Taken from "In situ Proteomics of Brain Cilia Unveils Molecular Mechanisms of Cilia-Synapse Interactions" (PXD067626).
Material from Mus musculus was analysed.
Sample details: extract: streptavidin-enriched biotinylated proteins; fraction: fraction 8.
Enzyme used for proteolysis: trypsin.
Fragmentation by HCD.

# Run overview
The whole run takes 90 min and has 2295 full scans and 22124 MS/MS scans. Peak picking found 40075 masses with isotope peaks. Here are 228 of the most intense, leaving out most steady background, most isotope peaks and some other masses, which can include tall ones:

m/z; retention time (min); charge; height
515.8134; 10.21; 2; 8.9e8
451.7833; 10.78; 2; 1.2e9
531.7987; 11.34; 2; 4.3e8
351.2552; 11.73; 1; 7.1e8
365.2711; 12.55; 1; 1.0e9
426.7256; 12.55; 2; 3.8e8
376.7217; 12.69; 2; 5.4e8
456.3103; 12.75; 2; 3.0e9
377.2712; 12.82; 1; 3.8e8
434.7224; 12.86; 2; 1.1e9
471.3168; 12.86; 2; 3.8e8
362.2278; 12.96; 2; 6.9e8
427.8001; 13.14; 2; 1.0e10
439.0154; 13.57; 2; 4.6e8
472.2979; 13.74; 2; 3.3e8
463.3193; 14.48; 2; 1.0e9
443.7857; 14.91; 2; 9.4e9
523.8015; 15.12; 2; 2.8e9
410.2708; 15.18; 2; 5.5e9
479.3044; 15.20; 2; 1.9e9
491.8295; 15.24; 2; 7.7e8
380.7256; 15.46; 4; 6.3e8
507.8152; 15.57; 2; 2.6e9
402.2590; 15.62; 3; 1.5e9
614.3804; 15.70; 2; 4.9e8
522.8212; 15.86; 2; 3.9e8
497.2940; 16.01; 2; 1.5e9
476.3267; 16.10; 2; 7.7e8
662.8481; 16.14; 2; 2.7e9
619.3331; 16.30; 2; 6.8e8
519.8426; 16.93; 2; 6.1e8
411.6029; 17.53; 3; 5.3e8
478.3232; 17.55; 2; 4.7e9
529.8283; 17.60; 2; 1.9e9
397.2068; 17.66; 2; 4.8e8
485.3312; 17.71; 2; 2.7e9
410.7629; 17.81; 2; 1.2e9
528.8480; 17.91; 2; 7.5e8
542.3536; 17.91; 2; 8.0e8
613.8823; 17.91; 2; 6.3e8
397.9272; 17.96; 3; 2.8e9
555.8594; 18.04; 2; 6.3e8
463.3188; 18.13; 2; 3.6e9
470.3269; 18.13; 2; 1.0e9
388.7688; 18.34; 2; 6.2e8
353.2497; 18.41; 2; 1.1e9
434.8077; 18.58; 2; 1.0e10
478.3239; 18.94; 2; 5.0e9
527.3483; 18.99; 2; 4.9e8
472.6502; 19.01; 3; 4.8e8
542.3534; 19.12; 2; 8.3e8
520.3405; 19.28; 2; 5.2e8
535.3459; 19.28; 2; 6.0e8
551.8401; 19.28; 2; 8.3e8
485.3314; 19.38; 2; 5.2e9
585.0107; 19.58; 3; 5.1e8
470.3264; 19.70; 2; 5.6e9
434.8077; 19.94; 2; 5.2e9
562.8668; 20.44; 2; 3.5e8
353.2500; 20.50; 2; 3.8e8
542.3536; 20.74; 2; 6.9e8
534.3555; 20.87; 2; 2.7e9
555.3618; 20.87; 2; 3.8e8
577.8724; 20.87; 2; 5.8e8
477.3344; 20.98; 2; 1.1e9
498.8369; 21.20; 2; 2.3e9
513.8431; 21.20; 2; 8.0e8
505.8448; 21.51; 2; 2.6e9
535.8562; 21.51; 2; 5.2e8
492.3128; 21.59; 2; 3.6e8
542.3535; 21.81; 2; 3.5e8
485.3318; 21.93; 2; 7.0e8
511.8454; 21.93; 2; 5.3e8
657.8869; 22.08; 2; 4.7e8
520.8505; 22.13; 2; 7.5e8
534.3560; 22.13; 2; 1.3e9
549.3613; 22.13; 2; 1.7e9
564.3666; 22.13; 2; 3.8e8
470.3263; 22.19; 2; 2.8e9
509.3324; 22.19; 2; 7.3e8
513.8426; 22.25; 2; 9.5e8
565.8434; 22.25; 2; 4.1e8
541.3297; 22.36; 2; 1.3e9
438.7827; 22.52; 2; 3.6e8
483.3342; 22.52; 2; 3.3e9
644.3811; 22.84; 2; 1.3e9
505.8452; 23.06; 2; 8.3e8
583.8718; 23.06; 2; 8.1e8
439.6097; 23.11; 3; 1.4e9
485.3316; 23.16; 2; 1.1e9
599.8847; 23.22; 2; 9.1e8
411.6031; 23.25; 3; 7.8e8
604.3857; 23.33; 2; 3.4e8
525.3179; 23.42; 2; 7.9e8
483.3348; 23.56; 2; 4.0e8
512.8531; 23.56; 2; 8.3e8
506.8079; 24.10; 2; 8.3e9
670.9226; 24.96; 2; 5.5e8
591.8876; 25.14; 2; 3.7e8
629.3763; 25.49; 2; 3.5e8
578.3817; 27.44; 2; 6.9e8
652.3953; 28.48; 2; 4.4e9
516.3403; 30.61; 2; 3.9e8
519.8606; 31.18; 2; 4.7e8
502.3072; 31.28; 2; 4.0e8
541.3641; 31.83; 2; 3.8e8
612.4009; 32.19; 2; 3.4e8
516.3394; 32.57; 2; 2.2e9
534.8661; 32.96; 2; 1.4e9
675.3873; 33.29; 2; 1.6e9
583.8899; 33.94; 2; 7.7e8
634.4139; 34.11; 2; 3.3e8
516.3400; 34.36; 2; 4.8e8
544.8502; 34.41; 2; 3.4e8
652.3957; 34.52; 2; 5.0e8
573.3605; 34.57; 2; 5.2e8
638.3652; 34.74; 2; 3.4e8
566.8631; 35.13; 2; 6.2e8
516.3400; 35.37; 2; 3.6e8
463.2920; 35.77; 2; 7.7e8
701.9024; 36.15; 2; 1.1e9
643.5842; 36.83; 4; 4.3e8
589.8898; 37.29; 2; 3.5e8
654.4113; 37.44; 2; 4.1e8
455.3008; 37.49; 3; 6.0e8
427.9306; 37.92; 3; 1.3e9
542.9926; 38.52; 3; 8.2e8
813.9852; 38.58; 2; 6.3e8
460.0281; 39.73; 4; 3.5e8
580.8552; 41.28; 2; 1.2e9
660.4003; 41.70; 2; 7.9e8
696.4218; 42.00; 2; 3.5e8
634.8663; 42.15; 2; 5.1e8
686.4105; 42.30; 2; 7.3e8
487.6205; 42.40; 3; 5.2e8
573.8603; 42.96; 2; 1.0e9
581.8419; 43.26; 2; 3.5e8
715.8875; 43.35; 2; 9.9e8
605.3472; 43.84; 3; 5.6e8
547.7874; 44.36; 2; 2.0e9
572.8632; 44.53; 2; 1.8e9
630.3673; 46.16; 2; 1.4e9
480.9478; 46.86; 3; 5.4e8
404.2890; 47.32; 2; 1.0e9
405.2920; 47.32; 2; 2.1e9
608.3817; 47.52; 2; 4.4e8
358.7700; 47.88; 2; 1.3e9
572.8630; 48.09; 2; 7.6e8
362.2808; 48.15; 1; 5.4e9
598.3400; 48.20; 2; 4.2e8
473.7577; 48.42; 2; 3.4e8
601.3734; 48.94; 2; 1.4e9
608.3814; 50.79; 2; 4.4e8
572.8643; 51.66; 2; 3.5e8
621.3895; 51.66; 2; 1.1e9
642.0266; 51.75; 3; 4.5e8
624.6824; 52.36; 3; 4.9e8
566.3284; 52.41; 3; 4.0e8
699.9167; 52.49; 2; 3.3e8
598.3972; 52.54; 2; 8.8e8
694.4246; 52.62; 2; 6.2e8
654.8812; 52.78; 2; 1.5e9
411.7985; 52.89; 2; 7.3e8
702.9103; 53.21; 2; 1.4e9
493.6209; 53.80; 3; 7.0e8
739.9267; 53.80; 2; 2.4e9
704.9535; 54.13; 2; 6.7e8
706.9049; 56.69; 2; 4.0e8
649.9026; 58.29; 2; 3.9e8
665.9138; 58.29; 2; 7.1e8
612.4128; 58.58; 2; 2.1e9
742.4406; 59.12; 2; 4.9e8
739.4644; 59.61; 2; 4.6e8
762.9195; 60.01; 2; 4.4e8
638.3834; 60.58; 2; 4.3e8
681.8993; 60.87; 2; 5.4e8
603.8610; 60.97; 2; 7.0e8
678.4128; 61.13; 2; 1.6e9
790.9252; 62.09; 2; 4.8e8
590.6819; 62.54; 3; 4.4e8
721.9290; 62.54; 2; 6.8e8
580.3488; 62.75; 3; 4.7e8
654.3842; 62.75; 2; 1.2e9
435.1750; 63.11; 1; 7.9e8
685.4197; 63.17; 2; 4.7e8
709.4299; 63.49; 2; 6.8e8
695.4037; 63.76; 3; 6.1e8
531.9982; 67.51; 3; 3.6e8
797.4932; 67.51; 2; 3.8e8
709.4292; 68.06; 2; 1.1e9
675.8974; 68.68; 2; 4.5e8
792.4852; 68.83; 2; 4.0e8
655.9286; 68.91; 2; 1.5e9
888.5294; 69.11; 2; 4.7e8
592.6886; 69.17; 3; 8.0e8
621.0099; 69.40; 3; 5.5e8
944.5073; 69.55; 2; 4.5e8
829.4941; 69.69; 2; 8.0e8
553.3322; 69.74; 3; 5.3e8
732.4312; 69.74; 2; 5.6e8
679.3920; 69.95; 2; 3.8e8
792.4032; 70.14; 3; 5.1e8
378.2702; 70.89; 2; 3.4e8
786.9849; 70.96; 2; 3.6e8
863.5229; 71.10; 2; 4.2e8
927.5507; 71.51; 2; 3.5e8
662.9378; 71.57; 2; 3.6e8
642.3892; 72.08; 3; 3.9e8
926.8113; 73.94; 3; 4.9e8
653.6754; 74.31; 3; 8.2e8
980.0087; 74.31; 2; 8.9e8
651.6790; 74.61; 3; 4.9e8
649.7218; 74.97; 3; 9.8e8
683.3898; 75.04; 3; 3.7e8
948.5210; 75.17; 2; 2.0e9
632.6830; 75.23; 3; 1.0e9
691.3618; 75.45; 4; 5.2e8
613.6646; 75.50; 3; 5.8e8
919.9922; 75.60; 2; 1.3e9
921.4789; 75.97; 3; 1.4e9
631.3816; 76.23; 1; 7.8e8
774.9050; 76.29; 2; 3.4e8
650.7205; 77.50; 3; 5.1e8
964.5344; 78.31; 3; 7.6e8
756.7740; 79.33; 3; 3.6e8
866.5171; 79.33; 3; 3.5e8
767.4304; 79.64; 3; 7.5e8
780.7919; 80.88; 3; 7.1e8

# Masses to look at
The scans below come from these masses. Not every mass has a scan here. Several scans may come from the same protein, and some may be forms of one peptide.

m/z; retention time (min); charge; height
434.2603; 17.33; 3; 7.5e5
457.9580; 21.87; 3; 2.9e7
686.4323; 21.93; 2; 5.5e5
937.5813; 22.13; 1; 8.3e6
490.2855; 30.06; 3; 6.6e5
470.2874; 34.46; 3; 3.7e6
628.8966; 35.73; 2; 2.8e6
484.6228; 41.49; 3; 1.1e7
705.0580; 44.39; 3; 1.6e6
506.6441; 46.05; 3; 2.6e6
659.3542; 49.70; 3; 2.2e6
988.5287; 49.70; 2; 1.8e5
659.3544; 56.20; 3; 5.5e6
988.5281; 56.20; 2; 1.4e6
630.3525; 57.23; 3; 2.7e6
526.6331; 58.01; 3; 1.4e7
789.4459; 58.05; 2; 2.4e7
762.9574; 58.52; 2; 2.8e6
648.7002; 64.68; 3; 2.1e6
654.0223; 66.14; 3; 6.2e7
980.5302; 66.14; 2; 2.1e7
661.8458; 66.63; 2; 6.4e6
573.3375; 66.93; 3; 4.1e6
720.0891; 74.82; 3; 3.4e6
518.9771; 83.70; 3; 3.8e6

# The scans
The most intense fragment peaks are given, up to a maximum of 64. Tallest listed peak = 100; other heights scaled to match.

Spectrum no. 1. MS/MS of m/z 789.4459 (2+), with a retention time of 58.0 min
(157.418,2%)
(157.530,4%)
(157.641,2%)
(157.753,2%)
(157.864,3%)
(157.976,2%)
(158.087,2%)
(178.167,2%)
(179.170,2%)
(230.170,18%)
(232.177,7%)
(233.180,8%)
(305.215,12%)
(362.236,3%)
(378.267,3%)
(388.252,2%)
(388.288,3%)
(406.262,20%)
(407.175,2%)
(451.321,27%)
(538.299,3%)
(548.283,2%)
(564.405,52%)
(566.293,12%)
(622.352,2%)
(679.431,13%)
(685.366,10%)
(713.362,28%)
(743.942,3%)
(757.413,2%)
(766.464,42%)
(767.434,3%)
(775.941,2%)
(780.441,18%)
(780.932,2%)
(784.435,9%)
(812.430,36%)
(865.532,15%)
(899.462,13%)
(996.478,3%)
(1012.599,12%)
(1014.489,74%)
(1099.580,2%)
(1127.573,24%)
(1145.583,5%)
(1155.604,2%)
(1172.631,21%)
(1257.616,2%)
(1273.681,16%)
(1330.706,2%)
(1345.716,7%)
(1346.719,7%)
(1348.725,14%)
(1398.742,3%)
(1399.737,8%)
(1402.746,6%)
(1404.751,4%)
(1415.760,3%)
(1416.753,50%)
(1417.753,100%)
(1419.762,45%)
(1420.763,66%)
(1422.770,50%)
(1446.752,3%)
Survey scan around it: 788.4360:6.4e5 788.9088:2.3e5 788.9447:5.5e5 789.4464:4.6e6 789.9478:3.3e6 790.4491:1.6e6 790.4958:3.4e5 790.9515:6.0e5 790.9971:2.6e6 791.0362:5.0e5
Explained peaks:
- whole tag, 305.215
- a1, 378.267
- b1, 406.262
- C[Carbamidomethyl]FV internal, 407.175
- y1, 451.321
- a2, 538.299
- b2-H2O, 548.283
- y2, 564.405
- b2, 566.293
- y3, 679.431
- a3, 685.366
- b3, 713.362
- y4, 766.464
- precursor-H2O²⁺, 780.441
- precursor-NH3²⁺, 780.932
- a4, 784.435
- b4, 812.430
- y5, 865.532
- b5, 899.462
- b6-H2O, 996.478
- y6, 1012.599
- b6, 1014.489
- a7, 1099.580
- b7, 1127.573
- y7-NH3, 1155.604
- y7, 1172.631
Rank 1: [TMTpro]-TC[Carbamidomethyl]FVSDLK[TMTpro] [high, 99%]

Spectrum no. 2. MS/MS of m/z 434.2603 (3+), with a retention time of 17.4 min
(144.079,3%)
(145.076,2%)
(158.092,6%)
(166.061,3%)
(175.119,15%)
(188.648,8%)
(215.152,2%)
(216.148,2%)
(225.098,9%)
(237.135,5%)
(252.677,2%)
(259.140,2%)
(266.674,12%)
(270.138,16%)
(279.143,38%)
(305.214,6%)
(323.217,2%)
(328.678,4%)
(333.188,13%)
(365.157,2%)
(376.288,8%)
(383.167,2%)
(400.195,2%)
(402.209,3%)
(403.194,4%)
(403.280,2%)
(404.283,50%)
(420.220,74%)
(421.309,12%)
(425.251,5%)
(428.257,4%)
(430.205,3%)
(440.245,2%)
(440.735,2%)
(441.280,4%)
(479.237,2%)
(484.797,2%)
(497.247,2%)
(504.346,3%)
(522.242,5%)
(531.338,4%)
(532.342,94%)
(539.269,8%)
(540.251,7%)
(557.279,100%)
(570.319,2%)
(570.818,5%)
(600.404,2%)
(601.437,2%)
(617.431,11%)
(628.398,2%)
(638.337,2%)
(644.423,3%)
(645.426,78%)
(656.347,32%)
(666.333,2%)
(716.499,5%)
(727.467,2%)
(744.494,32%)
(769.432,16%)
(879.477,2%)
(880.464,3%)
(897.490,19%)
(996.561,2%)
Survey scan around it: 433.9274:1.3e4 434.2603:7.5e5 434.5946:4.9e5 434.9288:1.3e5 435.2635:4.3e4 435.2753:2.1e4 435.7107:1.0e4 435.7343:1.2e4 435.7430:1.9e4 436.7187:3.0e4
Explained peaks:
- y1-NH3, 158.092
- y1, 175.119
- HS internal, 225.098
- VH internal, 237.135
- y2-NH3, 259.140
- y5-H2O²⁺, 270.138
- y5²⁺, 279.143
- whole tag, 305.214
- y6²⁺, 328.678
- y3, 333.188
- a1, 376.288
- HSGT internal, 383.167
- y4-H2O, 402.209
- y4-NH3, 403.194
- b1, 404.283
- y4, 420.220
- precursor-H2O³⁺, 428.257
- y8-H2O²⁺, 440.245
- y8-NH3²⁺, 440.735
- b5²⁺, 441.280
- b6²⁺, 484.797
- a2, 504.346
- b2, 532.342
- y5-H2O, 539.269
- y5-NH3, 540.251
- y5, 557.279
- a3, 617.431
- b3-NH3, 628.398
- y6-H2O, 638.337
- b3, 645.426
- y6, 656.347
- a4, 716.499
- b4-NH3, 727.467
- b4, 744.494
- y7, 769.432
- y8-H2O, 879.477
- y8-NH3, 880.464
- y8, 897.490
Rank 1: [TMTpro]-VQLVHSGTR [high, 99%]

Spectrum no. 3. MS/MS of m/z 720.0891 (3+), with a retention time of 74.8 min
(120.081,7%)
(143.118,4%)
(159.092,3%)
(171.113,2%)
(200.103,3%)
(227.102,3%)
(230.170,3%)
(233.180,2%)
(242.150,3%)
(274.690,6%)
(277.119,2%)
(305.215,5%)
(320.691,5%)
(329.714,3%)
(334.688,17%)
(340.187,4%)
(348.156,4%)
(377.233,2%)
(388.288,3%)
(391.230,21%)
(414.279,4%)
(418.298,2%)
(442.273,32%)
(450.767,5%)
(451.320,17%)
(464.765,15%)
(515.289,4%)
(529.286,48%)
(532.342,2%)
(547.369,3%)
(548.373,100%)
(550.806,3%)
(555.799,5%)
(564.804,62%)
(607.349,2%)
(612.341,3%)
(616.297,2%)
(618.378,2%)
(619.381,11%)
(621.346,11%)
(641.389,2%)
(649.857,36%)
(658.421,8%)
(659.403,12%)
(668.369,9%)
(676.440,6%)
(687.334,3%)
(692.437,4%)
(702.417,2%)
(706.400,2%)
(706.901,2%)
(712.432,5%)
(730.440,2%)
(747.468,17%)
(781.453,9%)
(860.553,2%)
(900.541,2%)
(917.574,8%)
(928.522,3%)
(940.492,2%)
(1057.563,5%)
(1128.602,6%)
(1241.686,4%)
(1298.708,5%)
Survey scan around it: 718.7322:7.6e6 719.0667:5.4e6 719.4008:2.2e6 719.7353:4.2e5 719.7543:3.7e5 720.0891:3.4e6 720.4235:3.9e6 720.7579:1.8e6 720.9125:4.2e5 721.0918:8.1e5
Explained peaks:
- immonium F, 120.081
- LG-CO internal, 143.118
- LG internal, 171.113
- AQ internal, 200.103
- PE internal, 227.102
- ALG internal, 242.150
- y2²⁺, 274.690
- FE internal, 277.119
- whole tag, 305.215
- b3²⁺, 334.688
- PEL internal, 340.187
- FEA internal, 348.156
- b4²⁺, 391.230
- a1, 414.279
- b1, 442.273
- y1, 451.320
- b5²⁺, 464.765
- b6²⁺, 529.286
- y2, 548.373
- b7-H2O²⁺, 555.799
- b7²⁺, 564.804
- b8-H2O²⁺, 612.341
- PELFE internal, 616.297
- b8²⁺, 621.346
- b9²⁺, 649.857
- y3-H2O, 658.421
- y3-NH3, 659.403
- b3, 668.369
- PELFEA internal, 687.334
- b10²⁺, 706.400
- b10²⁺ M+1, 706.901
- y4-NH3, 730.440
- y4, 747.468
- b4, 781.453
- y5, 860.553
- y6-NH3, 900.541
- y6, 917.574
- b5, 928.522
- b6, 1057.563
- b7, 1128.602
- b8, 1241.686
- b9, 1298.708
Rank 1: [TMTpro]-HPELFEALGIAQPK[TMTpro] [high, 99%]

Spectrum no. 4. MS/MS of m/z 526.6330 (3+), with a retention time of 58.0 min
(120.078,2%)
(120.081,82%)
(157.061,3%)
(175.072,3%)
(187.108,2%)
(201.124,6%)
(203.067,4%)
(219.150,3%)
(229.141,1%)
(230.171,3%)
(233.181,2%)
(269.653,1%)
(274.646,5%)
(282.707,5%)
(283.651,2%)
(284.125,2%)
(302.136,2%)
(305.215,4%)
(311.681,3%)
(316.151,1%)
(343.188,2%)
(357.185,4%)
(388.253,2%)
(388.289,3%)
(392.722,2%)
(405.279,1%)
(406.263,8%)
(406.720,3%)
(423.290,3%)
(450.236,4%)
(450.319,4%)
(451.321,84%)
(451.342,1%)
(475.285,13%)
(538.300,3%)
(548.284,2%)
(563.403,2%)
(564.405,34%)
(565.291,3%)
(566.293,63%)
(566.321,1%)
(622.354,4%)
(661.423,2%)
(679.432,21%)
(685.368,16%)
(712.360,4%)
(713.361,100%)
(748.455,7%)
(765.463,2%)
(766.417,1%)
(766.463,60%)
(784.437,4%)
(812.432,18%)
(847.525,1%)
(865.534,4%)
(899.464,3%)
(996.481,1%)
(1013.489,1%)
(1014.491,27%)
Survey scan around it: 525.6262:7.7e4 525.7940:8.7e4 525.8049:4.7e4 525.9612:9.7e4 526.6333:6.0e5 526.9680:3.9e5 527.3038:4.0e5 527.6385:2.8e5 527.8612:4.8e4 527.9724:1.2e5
The same neutral mass as scan 1, in a different charge state and at about the same time. Recurring here: scan 1's b4, b5, b6, y1, y2, y3, y4 and y5.
Explained peaks:
- immonium F, 120.081
- SD-CO internal, 175.072
- VS internal, 187.108
- SD internal, 203.067
- y2²⁺, 282.707
- VSD-H2O internal, 284.125
- VSD internal, 302.136
- whole tag, 305.215
- SDL internal, 316.151
- b1, 406.263
- y1, 451.321
- a2, 538.300
- b2-H2O, 548.284
- y2, 564.405
- b2, 566.293
- y3-H2O, 661.423
- y3, 679.432
- a3, 685.368
- b3, 713.361
- y4-H2O, 748.455
- y4, 766.463
- a4, 784.437
- b4, 812.432
- y5-H2O, 847.525
- y5, 865.534
- b5, 899.464
- b6-H2O, 996.481
- b6, 1014.491
Rank 1: [TMTpro]-TC[Carbamidomethyl]FVSDLK[TMTpro] [high, 99%]

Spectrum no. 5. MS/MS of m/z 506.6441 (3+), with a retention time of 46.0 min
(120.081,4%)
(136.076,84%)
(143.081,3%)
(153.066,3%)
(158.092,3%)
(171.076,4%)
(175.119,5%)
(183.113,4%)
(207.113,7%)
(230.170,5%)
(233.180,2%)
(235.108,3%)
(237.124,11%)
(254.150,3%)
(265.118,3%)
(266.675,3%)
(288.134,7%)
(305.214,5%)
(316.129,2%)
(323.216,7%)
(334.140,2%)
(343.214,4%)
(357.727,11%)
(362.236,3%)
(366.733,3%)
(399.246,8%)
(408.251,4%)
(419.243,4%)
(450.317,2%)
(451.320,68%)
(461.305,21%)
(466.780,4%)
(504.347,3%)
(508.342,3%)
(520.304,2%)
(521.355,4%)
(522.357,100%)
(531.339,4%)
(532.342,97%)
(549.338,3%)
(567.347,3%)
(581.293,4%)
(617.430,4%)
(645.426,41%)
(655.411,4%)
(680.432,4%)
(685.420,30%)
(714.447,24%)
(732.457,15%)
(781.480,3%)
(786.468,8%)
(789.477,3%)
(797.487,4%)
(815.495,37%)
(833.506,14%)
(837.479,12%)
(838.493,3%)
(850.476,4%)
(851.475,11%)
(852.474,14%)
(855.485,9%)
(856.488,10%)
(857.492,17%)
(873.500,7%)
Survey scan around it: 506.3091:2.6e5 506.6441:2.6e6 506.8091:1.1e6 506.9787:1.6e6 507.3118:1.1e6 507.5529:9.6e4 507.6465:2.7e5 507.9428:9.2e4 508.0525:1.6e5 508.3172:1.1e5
Explained peaks:
- immonium Y, 136.076
- YA-CO internal, 207.113
- YA internal, 235.108
- TY-CO internal, 237.124
- TY internal, 265.118
- whole tag, 305.214
- y3²⁺, 343.214
- b1, 362.236
- y1, 451.320
- b2, 461.305
- a3, 504.347
- y7-H2O²⁺, 520.304
- y2, 522.357
- b3, 532.342
- a4, 617.430
- b4, 645.426
- y3, 685.420
- b5-H2O, 714.447
- b5, 732.457
- y4, 786.468
- b6-H2O, 815.495
- b6, 833.506
- y5-H2O, 855.485
- y5, 873.500
Rank 1: [TMTpro]-GVAISTYAK[TMTpro] [high, 99%]

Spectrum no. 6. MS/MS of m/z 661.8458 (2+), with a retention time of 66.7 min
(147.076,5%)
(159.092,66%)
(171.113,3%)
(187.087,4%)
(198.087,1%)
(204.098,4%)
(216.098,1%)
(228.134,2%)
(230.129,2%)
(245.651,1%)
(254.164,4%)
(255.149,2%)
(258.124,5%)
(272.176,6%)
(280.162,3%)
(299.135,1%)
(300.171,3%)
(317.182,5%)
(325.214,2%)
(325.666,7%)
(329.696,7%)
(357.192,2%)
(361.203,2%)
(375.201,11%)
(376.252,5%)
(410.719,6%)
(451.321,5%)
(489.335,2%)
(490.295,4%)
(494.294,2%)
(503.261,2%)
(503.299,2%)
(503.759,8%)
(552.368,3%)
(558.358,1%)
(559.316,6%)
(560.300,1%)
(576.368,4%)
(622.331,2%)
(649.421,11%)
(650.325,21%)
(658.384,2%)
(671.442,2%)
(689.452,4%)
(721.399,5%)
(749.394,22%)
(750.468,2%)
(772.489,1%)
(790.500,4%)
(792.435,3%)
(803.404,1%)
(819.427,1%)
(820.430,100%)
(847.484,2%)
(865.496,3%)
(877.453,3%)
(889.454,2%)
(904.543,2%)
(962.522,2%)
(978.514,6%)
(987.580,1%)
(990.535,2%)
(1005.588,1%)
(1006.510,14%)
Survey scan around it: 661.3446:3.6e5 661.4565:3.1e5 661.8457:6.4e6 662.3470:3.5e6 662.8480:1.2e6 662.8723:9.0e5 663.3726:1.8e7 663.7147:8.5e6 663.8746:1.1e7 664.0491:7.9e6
Explained peaks:
- y2, 147.076
- immonium W, 159.092
- VA internal, 171.113
- y3, 204.098
- LGG internal, 228.134
- AW-CO internal, 230.129
- AW internal, 258.124
- WL-CO internal, 272.176
- WL internal, 300.171
- y4, 317.182
- VAW internal, 357.192
- b1, 376.252
- b2, 490.295
- y5, 503.261
- a3, 622.331
- b3, 650.325
- a4, 721.399
- b4, 749.394
- a5, 792.435
- b5-NH3, 803.404
- b5, 820.430
- a6, 978.514
- b6, 1006.510
Rank 1: [TMTpro]-ANC[Carbamidomethyl]VAWLGGA [high, 99%]

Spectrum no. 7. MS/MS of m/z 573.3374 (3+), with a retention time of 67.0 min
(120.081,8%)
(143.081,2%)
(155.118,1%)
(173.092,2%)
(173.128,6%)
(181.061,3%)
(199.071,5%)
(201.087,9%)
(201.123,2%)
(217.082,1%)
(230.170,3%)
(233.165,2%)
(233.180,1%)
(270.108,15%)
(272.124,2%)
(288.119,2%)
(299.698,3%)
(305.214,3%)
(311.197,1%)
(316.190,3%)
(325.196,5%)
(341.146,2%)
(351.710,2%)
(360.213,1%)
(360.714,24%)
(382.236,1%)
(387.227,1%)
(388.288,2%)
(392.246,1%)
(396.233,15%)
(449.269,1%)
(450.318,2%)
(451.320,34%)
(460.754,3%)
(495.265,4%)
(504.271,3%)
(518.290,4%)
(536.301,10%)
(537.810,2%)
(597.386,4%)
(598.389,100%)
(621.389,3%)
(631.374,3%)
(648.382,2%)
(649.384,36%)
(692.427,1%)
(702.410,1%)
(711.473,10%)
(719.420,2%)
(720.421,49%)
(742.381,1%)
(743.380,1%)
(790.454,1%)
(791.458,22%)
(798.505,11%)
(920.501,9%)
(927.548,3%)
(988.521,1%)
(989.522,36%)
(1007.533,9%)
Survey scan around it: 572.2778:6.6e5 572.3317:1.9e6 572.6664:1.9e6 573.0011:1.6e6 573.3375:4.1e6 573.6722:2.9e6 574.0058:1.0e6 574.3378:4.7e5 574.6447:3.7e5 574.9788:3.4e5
Explained peaks:
- immonium F, 120.081
- AA internal, 143.081
- AE-CO internal, 173.092
- SL-CO internal, 173.128
- ES-H2O internal, 199.071
- AE internal, 201.087
- SL internal, 201.123
- ES internal, 217.082
- AES-H2O internal, 270.108
- AAE internal, 272.124
- AES internal, 288.119
- y2²⁺, 299.698
- whole tag, 305.214
- b1, 392.246
- b2, 449.269
- y1, 451.320
- b3-H2O, 518.290
- b3, 536.301
- y2, 598.389
- a4, 621.389
- b4-H2O, 631.374
- b4, 649.384
- a5, 692.427
- b5-H2O, 702.410
- y3, 711.473
- b5, 720.421
- b6, 791.458
- y4, 798.505
- b7, 920.501
- y5, 927.548
- b8-H2O, 989.522
- b8, 1007.533
Rank 1: [TMTpro]-SGSLAAESIFK[TMTpro] [high, 99%]

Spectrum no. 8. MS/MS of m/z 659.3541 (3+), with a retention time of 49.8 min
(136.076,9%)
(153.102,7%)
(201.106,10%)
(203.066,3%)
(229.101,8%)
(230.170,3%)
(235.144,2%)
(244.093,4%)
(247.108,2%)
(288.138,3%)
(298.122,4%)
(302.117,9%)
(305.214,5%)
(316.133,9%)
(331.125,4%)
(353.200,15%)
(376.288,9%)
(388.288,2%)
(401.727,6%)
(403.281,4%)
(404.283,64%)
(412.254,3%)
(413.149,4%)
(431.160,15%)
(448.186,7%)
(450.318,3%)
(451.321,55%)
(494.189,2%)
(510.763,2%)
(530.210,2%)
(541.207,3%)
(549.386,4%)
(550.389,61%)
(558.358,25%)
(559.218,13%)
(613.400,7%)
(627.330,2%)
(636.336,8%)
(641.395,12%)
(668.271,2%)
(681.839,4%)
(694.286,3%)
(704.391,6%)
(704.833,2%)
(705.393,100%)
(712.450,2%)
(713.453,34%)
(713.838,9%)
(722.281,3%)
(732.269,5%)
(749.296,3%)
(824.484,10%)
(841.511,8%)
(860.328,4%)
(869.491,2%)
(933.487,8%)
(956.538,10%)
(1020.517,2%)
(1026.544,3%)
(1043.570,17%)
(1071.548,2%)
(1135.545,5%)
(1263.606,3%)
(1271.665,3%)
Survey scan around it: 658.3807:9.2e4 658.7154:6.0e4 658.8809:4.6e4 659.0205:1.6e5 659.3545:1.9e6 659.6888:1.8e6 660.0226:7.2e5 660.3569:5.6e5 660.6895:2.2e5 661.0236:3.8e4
Explained peaks:
- immonium Y, 136.076
- PM-CO internal, 201.106
- SD internal, 203.066
- PM internal, 229.101
- DQ internal, 244.093
- PMS-H2O internal, 298.122
- PGM[Oxidation] internal, 302.117
- whole tag, 305.214
- PMS internal, 316.133
- SDQ internal, 331.125
- a1, 376.288
- b1, 404.283
- PMSD internal, 431.160
- y1, 451.321
- SDQY internal, 494.189
- PGM[Oxidation]PM internal, 530.210
- y2, 550.389
- b3, 558.358
- PMSDQ internal, 559.218
- y8-H2O²⁺, 627.330
- y8²⁺, 636.336
- b4-CH4SO, 641.395
- b4, 705.393
- y3, 713.453
- PMSDQY internal, 722.281
- y4-NH3, 824.484
- y4, 841.511
- b6-CH4SO, 869.491
- b6, 933.487
- y5, 956.538
- b7, 1020.517
- y6-NH3, 1026.544
- y6, 1043.570
- b8-CH4SO, 1071.548
- b8, 1135.545
- b9, 1263.606
- y8, 1271.665
Rank 1: [TMTpro]-VPGM[Oxidation]PMSDQYVK[TMTpro] [high, 99%]

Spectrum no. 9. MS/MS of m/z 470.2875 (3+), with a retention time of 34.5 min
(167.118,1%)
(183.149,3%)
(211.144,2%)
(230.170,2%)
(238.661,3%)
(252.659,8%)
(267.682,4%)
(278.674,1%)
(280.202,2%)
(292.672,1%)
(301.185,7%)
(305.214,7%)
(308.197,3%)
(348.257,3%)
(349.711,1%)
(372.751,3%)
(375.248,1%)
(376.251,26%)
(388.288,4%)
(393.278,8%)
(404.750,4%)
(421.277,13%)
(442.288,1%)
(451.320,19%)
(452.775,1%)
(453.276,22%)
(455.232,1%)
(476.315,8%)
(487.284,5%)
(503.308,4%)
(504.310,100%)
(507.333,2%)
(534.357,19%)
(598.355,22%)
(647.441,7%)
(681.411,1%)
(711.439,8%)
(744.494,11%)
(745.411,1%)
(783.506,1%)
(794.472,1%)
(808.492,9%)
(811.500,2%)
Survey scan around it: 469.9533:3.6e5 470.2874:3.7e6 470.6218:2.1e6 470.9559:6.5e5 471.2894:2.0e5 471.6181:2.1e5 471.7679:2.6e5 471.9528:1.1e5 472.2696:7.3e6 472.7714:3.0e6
Explained peaks:
- PL-CO internal, 183.149
- PL internal, 211.144
- whole tag, 305.214
- PPL internal, 308.197
- a1, 348.257
- y4-CH4SO²⁺, 372.751
- b1, 376.251
- y4²⁺, 404.750
- y5-CH4SO²⁺, 421.277
- y1, 451.320
- y5²⁺, 453.276
- PPLM[Oxidation] internal, 455.232
- a2, 476.315
- b2-NH3, 487.284
- b2, 504.310
- y2-CH4SO, 534.357
- y2, 598.355
- y3-CH4SO, 647.441
- y3, 711.439
- y4-CH4SO, 744.494
- a5, 783.506
- b5-NH3, 794.472
- y4, 808.492
- b5, 811.500
Rank 1: [TMTpro]-AQPPLM[Oxidation]K[TMTpro] [high, 99%]

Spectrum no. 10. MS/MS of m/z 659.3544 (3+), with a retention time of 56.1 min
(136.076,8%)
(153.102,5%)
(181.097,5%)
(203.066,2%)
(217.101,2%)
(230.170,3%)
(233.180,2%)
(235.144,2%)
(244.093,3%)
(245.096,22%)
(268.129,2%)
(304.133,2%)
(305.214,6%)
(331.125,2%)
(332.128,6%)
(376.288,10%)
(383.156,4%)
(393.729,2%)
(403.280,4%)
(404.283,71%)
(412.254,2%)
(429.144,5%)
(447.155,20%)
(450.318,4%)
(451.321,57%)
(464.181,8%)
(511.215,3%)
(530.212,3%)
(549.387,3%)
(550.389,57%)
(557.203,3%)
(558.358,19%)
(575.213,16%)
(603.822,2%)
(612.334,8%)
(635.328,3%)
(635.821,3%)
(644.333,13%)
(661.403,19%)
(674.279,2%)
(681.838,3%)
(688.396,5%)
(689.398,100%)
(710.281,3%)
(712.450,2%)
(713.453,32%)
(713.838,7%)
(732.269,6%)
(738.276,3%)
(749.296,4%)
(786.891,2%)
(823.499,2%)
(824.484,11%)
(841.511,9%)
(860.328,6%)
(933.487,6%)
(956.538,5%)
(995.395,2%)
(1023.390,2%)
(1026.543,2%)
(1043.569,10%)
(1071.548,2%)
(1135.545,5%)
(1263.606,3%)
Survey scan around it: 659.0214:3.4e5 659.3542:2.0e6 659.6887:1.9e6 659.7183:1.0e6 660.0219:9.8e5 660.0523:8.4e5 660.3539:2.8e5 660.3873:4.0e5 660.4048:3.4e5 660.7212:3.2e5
The same precursor as scan 8, but 6 min later. A modification may sit on another residue here, which would move the fragments between the two sites. Recurring here: scan 8's b8, b9, y1, y2, y3, y4, y5 and y6.
Explained peaks:
- immonium Y, 136.076
- SD internal, 203.066
- PM[Oxidation]-CO internal, 217.101
- DQ internal, 244.093
- PM[Oxidation] internal, 245.096
- whole tag, 305.214
- SDQ internal, 331.125
- PM[Oxidation]S internal, 332.128
- a1, 376.288
- b1, 404.283
- PM[Oxidation]SD internal, 447.155
- y1, 451.321
- PGMPM[Oxidation] internal, 530.212
- y2, 550.389
- b3, 558.358
- PM[Oxidation]SDQ internal, 575.213
- y8-CH4SO²⁺, 612.334
- y8-H2O²⁺, 635.328
- y8-NH3²⁺, 635.821
- y8²⁺, 644.333
- a4, 661.403
- b4, 689.398
- y3, 713.453
- PM[Oxidation]SDQY internal, 738.276
- y11²⁺, 786.891
- y4-H2O, 823.499
- y4-NH3, 824.484
- y4, 841.511
- b6, 933.487
- y5, 956.538
- y6-NH3, 1026.543
- y6, 1043.569
- b8-CH4SO, 1071.548
- b8, 1135.545
- b9, 1263.606
Rank 1: [TMTpro]-VPGMPM[Oxidation]SDQYVK[TMTpro] [high, 99%]

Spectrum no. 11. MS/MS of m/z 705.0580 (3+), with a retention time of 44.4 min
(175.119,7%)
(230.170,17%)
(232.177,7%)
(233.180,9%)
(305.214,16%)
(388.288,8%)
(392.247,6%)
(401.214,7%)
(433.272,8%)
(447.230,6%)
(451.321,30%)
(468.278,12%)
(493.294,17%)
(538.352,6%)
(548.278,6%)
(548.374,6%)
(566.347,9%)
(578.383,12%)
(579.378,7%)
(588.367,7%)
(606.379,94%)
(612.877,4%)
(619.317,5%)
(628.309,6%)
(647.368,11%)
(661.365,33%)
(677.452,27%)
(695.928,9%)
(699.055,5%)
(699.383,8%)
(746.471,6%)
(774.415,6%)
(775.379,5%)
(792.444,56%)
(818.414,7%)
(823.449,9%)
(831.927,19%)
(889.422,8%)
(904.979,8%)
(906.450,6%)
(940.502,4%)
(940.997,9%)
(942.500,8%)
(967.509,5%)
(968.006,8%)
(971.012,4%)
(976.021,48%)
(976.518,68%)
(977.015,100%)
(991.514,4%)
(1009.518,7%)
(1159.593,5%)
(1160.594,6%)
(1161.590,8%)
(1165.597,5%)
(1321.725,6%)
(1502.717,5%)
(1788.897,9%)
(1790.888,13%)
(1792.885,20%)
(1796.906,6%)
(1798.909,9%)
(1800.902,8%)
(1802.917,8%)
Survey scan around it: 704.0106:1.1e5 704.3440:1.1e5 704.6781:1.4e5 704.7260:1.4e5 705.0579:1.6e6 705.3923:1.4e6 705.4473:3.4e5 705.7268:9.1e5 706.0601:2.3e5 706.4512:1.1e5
Explained peaks:
- whole tag, 305.214
- y1, 451.321
- b1, 468.278
- y2, 566.347
- y5²⁺, 612.877
- b2, 628.309
- b5²⁺, 661.365
- precursor-H2O³⁺, 699.055
- precursor-NH3³⁺, 699.383
- b7²⁺, 774.415
- b3, 775.379
- y4, 792.444
- y8²⁺, 823.449
- b8²⁺, 831.927
- b4, 889.422
- b5, 1321.725
Rank 1: [TMTpro]-YC[Carbamidomethyl]FNK[TMTpro]PEDK[TMTpro] [high, 99%]

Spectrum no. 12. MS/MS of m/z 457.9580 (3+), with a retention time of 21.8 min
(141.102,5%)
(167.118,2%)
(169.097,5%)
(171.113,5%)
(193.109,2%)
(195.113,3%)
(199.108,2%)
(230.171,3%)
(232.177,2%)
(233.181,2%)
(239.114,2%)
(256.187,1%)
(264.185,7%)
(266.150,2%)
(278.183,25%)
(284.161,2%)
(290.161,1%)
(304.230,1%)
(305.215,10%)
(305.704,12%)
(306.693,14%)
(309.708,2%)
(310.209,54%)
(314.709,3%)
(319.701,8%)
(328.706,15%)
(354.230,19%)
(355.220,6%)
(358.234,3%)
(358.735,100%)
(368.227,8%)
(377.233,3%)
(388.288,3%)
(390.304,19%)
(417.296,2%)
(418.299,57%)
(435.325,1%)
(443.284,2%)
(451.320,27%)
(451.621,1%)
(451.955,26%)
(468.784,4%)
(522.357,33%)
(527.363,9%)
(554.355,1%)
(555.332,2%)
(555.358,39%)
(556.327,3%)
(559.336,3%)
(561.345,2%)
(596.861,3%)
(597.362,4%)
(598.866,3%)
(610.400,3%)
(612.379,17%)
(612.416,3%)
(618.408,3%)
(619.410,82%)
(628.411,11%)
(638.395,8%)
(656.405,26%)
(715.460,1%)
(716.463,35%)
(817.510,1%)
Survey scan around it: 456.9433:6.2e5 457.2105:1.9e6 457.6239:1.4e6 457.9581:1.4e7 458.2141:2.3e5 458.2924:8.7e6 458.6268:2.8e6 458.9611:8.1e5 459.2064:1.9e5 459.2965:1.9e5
Explained peaks:
- PA-CO internal, 141.102
- PP-CO internal, 167.118
- PA internal, 169.097
- TP-CO internal, 171.113
- PP internal, 195.113
- TP internal, 199.108
- HT internal, 239.114
- PPA internal, 266.150
- b2²⁺, 278.183
- whole tag, 305.215
- y3²⁺, 310.209
- b3-H2O²⁺, 319.701
- b3²⁺, 328.706
- y4²⁺, 358.735
- b4-H2O²⁺, 368.227
- b4²⁺, 377.233
- a1, 390.304
- b1, 418.299
- y1, 451.320
- precursor-H2O³⁺, 451.955
- y6-H2O²⁺, 468.784
- y2, 522.357
- a2, 527.363
- b2, 555.358
- y3, 619.410
- a3, 628.411
- b3-H2O, 638.395
- b3, 656.405
- y4, 716.463
- y5, 817.510
Rank 1: [TMTpro]-IHTPPAK[TMTpro] [high, 99%]

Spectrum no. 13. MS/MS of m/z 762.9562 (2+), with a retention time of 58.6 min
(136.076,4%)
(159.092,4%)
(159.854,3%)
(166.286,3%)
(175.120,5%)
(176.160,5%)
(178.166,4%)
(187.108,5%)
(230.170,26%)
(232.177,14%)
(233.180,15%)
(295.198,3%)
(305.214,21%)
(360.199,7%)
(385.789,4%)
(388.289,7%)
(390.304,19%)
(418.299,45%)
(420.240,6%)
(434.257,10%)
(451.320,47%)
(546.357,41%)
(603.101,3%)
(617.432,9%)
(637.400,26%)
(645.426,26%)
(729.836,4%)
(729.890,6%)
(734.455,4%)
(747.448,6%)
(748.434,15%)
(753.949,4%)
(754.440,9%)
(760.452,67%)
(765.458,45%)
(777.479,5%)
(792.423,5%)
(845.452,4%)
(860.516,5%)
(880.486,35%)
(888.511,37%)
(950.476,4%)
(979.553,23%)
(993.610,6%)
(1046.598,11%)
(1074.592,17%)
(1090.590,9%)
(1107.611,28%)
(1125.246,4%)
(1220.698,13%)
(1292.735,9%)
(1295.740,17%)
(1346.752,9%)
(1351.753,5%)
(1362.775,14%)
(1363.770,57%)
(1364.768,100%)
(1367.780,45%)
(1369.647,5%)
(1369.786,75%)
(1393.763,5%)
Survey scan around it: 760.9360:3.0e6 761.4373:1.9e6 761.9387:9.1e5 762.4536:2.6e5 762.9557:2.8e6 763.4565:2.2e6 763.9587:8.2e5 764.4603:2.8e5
Explained peaks:
- immonium W, 159.092
- whole tag, 305.214
- a1, 390.304
- b1, 418.299
- y1, 451.320
- b2, 546.357
- a3, 617.432
- y2, 637.400
- b3, 645.426
- y3-H2O, 747.448
- y3-NH3, 748.434
- precursor-H2O²⁺, 753.949
- precursor-NH3²⁺, 754.440
- b4, 760.452
- y3, 765.458
- a5, 860.516
- y4, 880.486
- b5, 888.511
- y5, 979.553
- a6, 1046.598
- b6, 1074.592
- y6-NH3, 1090.590
- y6, 1107.611
Rank 1: [TMTpro]-LQVDQWK[TMTpro] [high, 99%]

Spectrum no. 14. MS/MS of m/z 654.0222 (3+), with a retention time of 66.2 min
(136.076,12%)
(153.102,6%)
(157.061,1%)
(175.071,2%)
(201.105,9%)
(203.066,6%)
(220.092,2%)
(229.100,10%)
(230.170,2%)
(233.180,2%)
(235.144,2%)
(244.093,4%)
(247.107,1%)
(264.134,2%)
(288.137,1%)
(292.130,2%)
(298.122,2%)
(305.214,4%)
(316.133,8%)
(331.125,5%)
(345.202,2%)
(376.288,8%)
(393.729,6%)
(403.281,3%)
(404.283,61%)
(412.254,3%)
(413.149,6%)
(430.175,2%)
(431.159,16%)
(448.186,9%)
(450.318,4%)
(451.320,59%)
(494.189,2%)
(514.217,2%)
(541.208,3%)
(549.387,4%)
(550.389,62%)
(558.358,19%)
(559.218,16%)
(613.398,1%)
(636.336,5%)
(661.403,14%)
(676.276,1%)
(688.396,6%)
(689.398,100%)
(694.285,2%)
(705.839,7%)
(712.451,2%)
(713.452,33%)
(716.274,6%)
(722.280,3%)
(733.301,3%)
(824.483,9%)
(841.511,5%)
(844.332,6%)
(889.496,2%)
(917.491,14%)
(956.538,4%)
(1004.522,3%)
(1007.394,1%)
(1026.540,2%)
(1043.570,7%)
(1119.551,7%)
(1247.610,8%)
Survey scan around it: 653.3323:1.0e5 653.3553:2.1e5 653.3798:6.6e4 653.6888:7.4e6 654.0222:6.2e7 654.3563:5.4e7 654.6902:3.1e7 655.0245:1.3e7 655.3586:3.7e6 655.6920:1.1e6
Relative to scan 8, this peptide measures about 16.00 Da lighter. Shared peaks include that scan's b3, y1, y2, y3, y4, y5, y6 and y8²⁺. Moved by the same mass: scan 8's b4 to 689.398, b6 to 917.491, b7 to 1004.522, b8 to 1119.551, b9 to 1247.610.
Explained peaks:
- immonium Y, 136.076
- SD-CO internal, 175.071
- MP-CO internal, 201.105
- SD internal, 203.066
- MP internal, 229.100
- DQ internal, 244.093
- QY-CO internal, 264.134
- QY internal, 292.130
- PMS-H2O internal, 298.122
- whole tag, 305.214
- PMS internal, 316.133
- SDQ internal, 331.125
- a1, 376.288
- b1, 404.283
- PMSD internal, 431.159
- y1, 451.320
- SDQY internal, 494.189
- PGMPM internal, 514.217
- y2, 550.389
- b3, 558.358
- PMSDQ internal, 559.218
- y8²⁺, 636.336
- a4, 661.403
- b4, 689.398
- y3, 713.452
- PMSDQY internal, 722.280
- y4-NH3, 824.483
- y4, 841.511
- a6, 889.496
- b6, 917.491
- y5, 956.538
- b7, 1004.522
- y6-NH3, 1026.540
- y6, 1043.570
- b8, 1119.551
- b9, 1247.610
Rank 1: [TMTpro]-VPGMPMSDQYVK[TMTpro] [high, 99%]

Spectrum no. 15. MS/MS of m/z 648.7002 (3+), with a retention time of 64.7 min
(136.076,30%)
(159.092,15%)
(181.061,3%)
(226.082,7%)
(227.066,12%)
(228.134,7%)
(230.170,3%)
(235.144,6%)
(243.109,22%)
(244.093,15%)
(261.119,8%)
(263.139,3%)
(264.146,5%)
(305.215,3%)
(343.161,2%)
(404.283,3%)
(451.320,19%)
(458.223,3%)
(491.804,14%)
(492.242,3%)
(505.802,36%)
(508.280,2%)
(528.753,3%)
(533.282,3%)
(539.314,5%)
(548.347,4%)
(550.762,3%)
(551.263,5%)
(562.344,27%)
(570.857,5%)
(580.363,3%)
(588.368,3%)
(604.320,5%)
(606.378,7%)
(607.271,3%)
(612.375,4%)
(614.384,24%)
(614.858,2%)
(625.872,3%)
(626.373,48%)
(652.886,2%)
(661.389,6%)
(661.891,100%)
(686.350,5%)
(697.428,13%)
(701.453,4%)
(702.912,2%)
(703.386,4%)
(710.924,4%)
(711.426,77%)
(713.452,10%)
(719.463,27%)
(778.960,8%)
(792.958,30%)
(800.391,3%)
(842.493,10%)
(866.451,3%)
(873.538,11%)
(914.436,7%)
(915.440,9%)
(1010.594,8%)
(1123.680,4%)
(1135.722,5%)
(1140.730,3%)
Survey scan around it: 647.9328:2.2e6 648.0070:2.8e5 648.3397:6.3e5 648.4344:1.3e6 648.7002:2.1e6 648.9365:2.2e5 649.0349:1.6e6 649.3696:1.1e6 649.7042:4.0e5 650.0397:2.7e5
Explained peaks:
- immonium Y, 136.076
- VQ internal, 228.134
- VY-CO internal, 235.144
- y2-H2O, 243.109
- y2-NH3, 244.093
- y2, 261.119
- VY internal, 263.139
- whole tag, 305.215
- y3-NH3, 343.161
- b1, 404.283
- b7²⁺, 505.802
- PGHIQ internal, 533.282
- b8²⁺, 562.344
- b3-H2O, 588.368
- PGHIQA internal, 604.320
- b3, 606.378
- b9²⁺, 626.373
- b10-H2O²⁺, 652.886
- b10²⁺, 661.891
- b4-H2O, 701.453
- b11-NH3²⁺, 702.912
- b11²⁺, 711.426
- b4, 719.463
- b12²⁺, 792.958
- b13²⁺, 842.493
- b6, 873.538
- b7, 1010.594
- b8, 1123.680
Rank 1: [TMTpro]-VTTLPGHIQAVYVQN [high, 99%]

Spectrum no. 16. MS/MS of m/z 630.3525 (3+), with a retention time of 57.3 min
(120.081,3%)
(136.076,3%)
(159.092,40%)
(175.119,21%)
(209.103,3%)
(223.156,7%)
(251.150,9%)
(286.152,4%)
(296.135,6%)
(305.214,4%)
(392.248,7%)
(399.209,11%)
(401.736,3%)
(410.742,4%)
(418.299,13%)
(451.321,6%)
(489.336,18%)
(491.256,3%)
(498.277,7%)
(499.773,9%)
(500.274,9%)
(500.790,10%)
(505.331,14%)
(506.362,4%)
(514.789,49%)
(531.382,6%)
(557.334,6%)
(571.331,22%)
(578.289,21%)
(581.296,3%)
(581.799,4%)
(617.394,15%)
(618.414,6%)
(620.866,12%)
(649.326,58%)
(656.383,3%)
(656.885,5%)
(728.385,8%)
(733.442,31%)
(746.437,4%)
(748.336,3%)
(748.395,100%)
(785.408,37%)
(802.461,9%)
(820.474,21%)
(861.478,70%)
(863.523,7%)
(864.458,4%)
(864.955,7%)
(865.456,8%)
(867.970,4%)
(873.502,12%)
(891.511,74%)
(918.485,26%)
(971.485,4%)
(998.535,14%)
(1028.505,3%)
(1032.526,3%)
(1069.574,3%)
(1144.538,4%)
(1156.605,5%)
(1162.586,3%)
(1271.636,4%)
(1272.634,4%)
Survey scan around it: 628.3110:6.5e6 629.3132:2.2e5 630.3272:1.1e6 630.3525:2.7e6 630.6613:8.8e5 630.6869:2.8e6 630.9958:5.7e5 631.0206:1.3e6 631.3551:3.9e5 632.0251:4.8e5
Explained peaks:
- y1, 175.119
- AH internal, 209.103
- HL-CO internal, 223.156
- HL internal, 251.150
- y2-NH3, 286.152
- SAH internal, 296.135
- whole tag, 305.214
- b1, 392.248
- y4, 491.256
- y9²⁺, 499.773
- y9²⁺ M+1, 500.274
- b2, 505.331
- b7²⁺, 514.789
- b8²⁺, 571.331
- y5, 578.289
- b3, 618.414
- b9²⁺, 620.866
- y6, 649.326
- b10²⁺, 656.383
- b10²⁺ M+1, 656.885
- b4, 733.442
- y7, 748.395
- b5-H2O, 802.461
- b5, 820.474
- y8, 861.478
- b6-H2O, 873.502
- b6, 891.511
- y9, 998.535
- y10, 1069.574
- y11, 1156.605
- y12, 1271.636
- y12 M+1, 1272.634
Rank 1: [TMTpro]-SLLDSAHLVASSTQR [high, 99%]

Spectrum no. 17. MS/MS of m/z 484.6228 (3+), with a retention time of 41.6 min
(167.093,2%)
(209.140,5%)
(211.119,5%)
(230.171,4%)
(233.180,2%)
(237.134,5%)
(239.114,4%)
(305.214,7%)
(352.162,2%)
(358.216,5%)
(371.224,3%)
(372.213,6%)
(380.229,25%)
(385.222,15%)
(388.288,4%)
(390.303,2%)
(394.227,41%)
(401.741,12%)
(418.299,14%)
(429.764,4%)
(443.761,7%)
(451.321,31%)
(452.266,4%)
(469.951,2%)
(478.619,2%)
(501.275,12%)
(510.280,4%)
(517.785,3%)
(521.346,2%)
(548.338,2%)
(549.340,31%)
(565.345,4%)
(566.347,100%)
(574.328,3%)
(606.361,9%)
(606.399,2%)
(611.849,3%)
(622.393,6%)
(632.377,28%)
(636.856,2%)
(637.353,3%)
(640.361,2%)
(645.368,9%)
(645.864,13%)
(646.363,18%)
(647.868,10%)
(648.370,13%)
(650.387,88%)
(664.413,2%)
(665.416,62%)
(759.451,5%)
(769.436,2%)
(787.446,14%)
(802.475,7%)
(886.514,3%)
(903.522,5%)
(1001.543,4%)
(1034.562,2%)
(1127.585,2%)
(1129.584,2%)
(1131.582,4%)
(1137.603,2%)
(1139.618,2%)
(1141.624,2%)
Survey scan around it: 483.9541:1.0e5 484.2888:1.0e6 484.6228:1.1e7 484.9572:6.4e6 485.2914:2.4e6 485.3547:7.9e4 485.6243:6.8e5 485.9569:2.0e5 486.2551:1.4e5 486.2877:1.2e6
Explained peaks:
- HV-CO internal, 209.140
- TH-CO internal, 211.119
- HV internal, 237.134
- TH internal, 239.114
- whole tag, 305.214
- HVD internal, 352.162
- b4-H2O²⁺, 385.222
- a1, 390.303
- b4²⁺, 394.227
- y4²⁺, 401.741
- b1, 418.299
- b5²⁺, 443.761
- y1, 451.321
- y5²⁺, 452.266
- precursor-H2O³⁺, 478.619
- b6²⁺, 501.275
- y6²⁺, 517.785
- a2, 521.346
- y2-H2O, 548.338
- b2, 549.340
- y2, 566.347
- a3, 622.393
- b3-H2O, 632.377
- b3, 650.387
- y3, 665.416
- a4, 759.451
- b4-H2O, 769.436
- b4, 787.446
- y4, 802.475
- b5, 886.514
- y5, 903.522
- b6, 1001.543
- y6, 1034.562
Rank 1: [TMTpro]-LMTHVDK[TMTpro] [high, 99%]

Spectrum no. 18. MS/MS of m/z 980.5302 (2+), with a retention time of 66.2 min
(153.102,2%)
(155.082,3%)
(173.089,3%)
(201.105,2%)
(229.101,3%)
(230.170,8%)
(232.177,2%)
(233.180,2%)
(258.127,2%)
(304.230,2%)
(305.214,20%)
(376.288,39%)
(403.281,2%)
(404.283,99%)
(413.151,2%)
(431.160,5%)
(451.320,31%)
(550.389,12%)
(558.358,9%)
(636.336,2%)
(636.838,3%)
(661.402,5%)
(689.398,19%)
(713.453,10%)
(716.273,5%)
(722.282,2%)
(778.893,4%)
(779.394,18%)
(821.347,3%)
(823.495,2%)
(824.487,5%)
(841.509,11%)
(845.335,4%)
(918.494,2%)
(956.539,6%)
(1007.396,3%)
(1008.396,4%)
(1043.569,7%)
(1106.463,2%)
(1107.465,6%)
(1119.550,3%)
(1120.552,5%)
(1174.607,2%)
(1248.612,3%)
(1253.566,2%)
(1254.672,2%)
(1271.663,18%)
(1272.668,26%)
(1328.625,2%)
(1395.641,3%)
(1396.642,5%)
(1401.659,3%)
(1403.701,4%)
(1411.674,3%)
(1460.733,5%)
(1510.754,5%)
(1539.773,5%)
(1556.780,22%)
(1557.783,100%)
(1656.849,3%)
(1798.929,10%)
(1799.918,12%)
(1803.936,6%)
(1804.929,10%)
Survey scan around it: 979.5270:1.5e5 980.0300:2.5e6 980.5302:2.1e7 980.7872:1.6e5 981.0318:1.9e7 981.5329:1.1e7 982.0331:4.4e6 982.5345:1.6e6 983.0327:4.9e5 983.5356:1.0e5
The same neutral mass as scan 14, at another charge and at about the same time. Recurring here: scan 14's b8, y1, y2, y3, y4, y5, y6 and y8²⁺.
Explained peaks:
- PG internal, 155.082
- MP-CO internal, 201.105
- MP internal, 229.101
- whole tag, 305.214
- a1, 376.288
- b1, 404.283
- PMSD internal, 431.160
- y1, 451.320
- y2, 550.389
- b3, 558.358
- y8²⁺, 636.336
- a4, 661.402
- b4, 689.398
- y3, 713.453
- PMSDQY internal, 722.282
- y11²⁺, 778.893
- y4-H2O, 823.495
- y4-NH3, 824.487
- y4, 841.509
- y5, 956.539
- y6, 1043.569
- b8, 1119.550
- y7, 1174.607
- y8, 1271.663
- y8 M+1, 1272.668
- y11, 1556.780
Rank 1: [TMTpro]-VPGMPMSDQYVK[TMTpro] [high, 99%]

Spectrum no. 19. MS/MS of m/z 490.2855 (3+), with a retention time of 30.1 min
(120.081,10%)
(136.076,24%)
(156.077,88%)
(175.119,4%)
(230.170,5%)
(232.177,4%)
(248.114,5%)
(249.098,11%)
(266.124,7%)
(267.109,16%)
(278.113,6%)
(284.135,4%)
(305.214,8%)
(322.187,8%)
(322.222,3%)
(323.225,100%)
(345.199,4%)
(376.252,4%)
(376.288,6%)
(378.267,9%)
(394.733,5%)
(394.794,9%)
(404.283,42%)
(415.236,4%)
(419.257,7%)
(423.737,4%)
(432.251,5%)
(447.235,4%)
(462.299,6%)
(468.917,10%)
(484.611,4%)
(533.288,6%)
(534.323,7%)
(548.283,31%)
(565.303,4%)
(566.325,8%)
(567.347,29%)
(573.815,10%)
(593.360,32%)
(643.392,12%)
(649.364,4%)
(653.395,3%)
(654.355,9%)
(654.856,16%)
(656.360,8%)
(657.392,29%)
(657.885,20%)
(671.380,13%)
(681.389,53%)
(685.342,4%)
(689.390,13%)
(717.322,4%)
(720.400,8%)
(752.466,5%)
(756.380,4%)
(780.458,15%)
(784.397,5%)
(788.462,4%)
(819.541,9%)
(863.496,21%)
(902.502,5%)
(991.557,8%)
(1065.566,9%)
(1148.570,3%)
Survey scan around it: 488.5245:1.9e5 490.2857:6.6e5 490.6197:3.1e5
Explained peaks: no assignments
Rank 1: not identified

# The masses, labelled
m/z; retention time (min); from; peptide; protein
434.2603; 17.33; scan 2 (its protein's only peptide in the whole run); [TMTpro]-VQLVHSGTR; Smg1 (rests on one peptide)
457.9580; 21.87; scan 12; [TMTpro]-IHTPPAK[TMTpro]; Actr10
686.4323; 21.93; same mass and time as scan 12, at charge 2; [TMTpro]-IHTPPAK[TMTpro]; Actr10
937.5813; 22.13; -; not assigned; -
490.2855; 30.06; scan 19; not assigned; -
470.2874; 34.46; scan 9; [TMTpro]-AQPPLM[Oxidation]K[TMTpro]; Actr10
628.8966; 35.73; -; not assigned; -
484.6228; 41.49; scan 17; [TMTpro]-LMTHVDK[TMTpro]; Ap3d1
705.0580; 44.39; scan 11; [TMTpro]-YC[Carbamidomethyl]FNK[TMTpro]PEDK[TMTpro]; Rps27a
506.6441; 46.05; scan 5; [TMTpro]-GVAISTYAK[TMTpro]; Arhgap39
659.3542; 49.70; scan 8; [TMTpro]-VPGM[Oxidation]PMSDQYVK[TMTpro]; Ap3d1
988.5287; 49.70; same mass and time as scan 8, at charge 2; [TMTpro]-VPGM[Oxidation]PMSDQYVK[TMTpro]; Ap3d1
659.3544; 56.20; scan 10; [TMTpro]-VPGMPM[Oxidation]SDQYVK[TMTpro]; Ap3d1
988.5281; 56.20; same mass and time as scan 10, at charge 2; [TMTpro]-VPGMPM[Oxidation]SDQYVK[TMTpro]; Ap3d1
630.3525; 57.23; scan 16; [TMTpro]-SLLDSAHLVASSTQR; Ap3d1
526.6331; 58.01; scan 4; [TMTpro]-TC[Carbamidomethyl]FVSDLK[TMTpro]; Actr10
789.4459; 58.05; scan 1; [TMTpro]-TC[Carbamidomethyl]FVSDLK[TMTpro]; Actr10
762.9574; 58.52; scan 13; [TMTpro]-LQVDQWK[TMTpro]; Arhgap39
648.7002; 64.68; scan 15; [TMTpro]-VTTLPGHIQAVYVQN; Ap3d1
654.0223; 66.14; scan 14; [TMTpro]-VPGMPMSDQYVK[TMTpro]; Ap3d1
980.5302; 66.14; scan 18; [TMTpro]-VPGMPMSDQYVK[TMTpro]; Ap3d1
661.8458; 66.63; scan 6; [TMTpro]-ANC[Carbamidomethyl]VAWLGGA; Actr10
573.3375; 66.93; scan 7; [TMTpro]-SGSLAAESIFK[TMTpro]; Etfdh
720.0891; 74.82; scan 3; [TMTpro]-HPELFEALGIAQPK[TMTpro]; Psmc5
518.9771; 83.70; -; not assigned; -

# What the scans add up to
- Scans 1, 4, 6, 9 and 12: 4 peptides of Actin-related protein 10 (Actr10, Q9QZB7). These scans cover residues 214-221, 343-359 and 404-410 of its 417 residues.
- Scans 5 and 13: 2 peptides of Rho GTPase-activating protein 39 (Arhgap39, P59281). These scans cover residues 865-873 and 969-975 of its 1107 residues.
- Scans 8, 10, 14, 15, 16, 17 and 18: 4 peptides of AP-3 complex subunit delta-1 (Ap3d1, O54774). These scans cover residues 380-386, 461-475, 511-525 and 715-726 of its 1199 residues.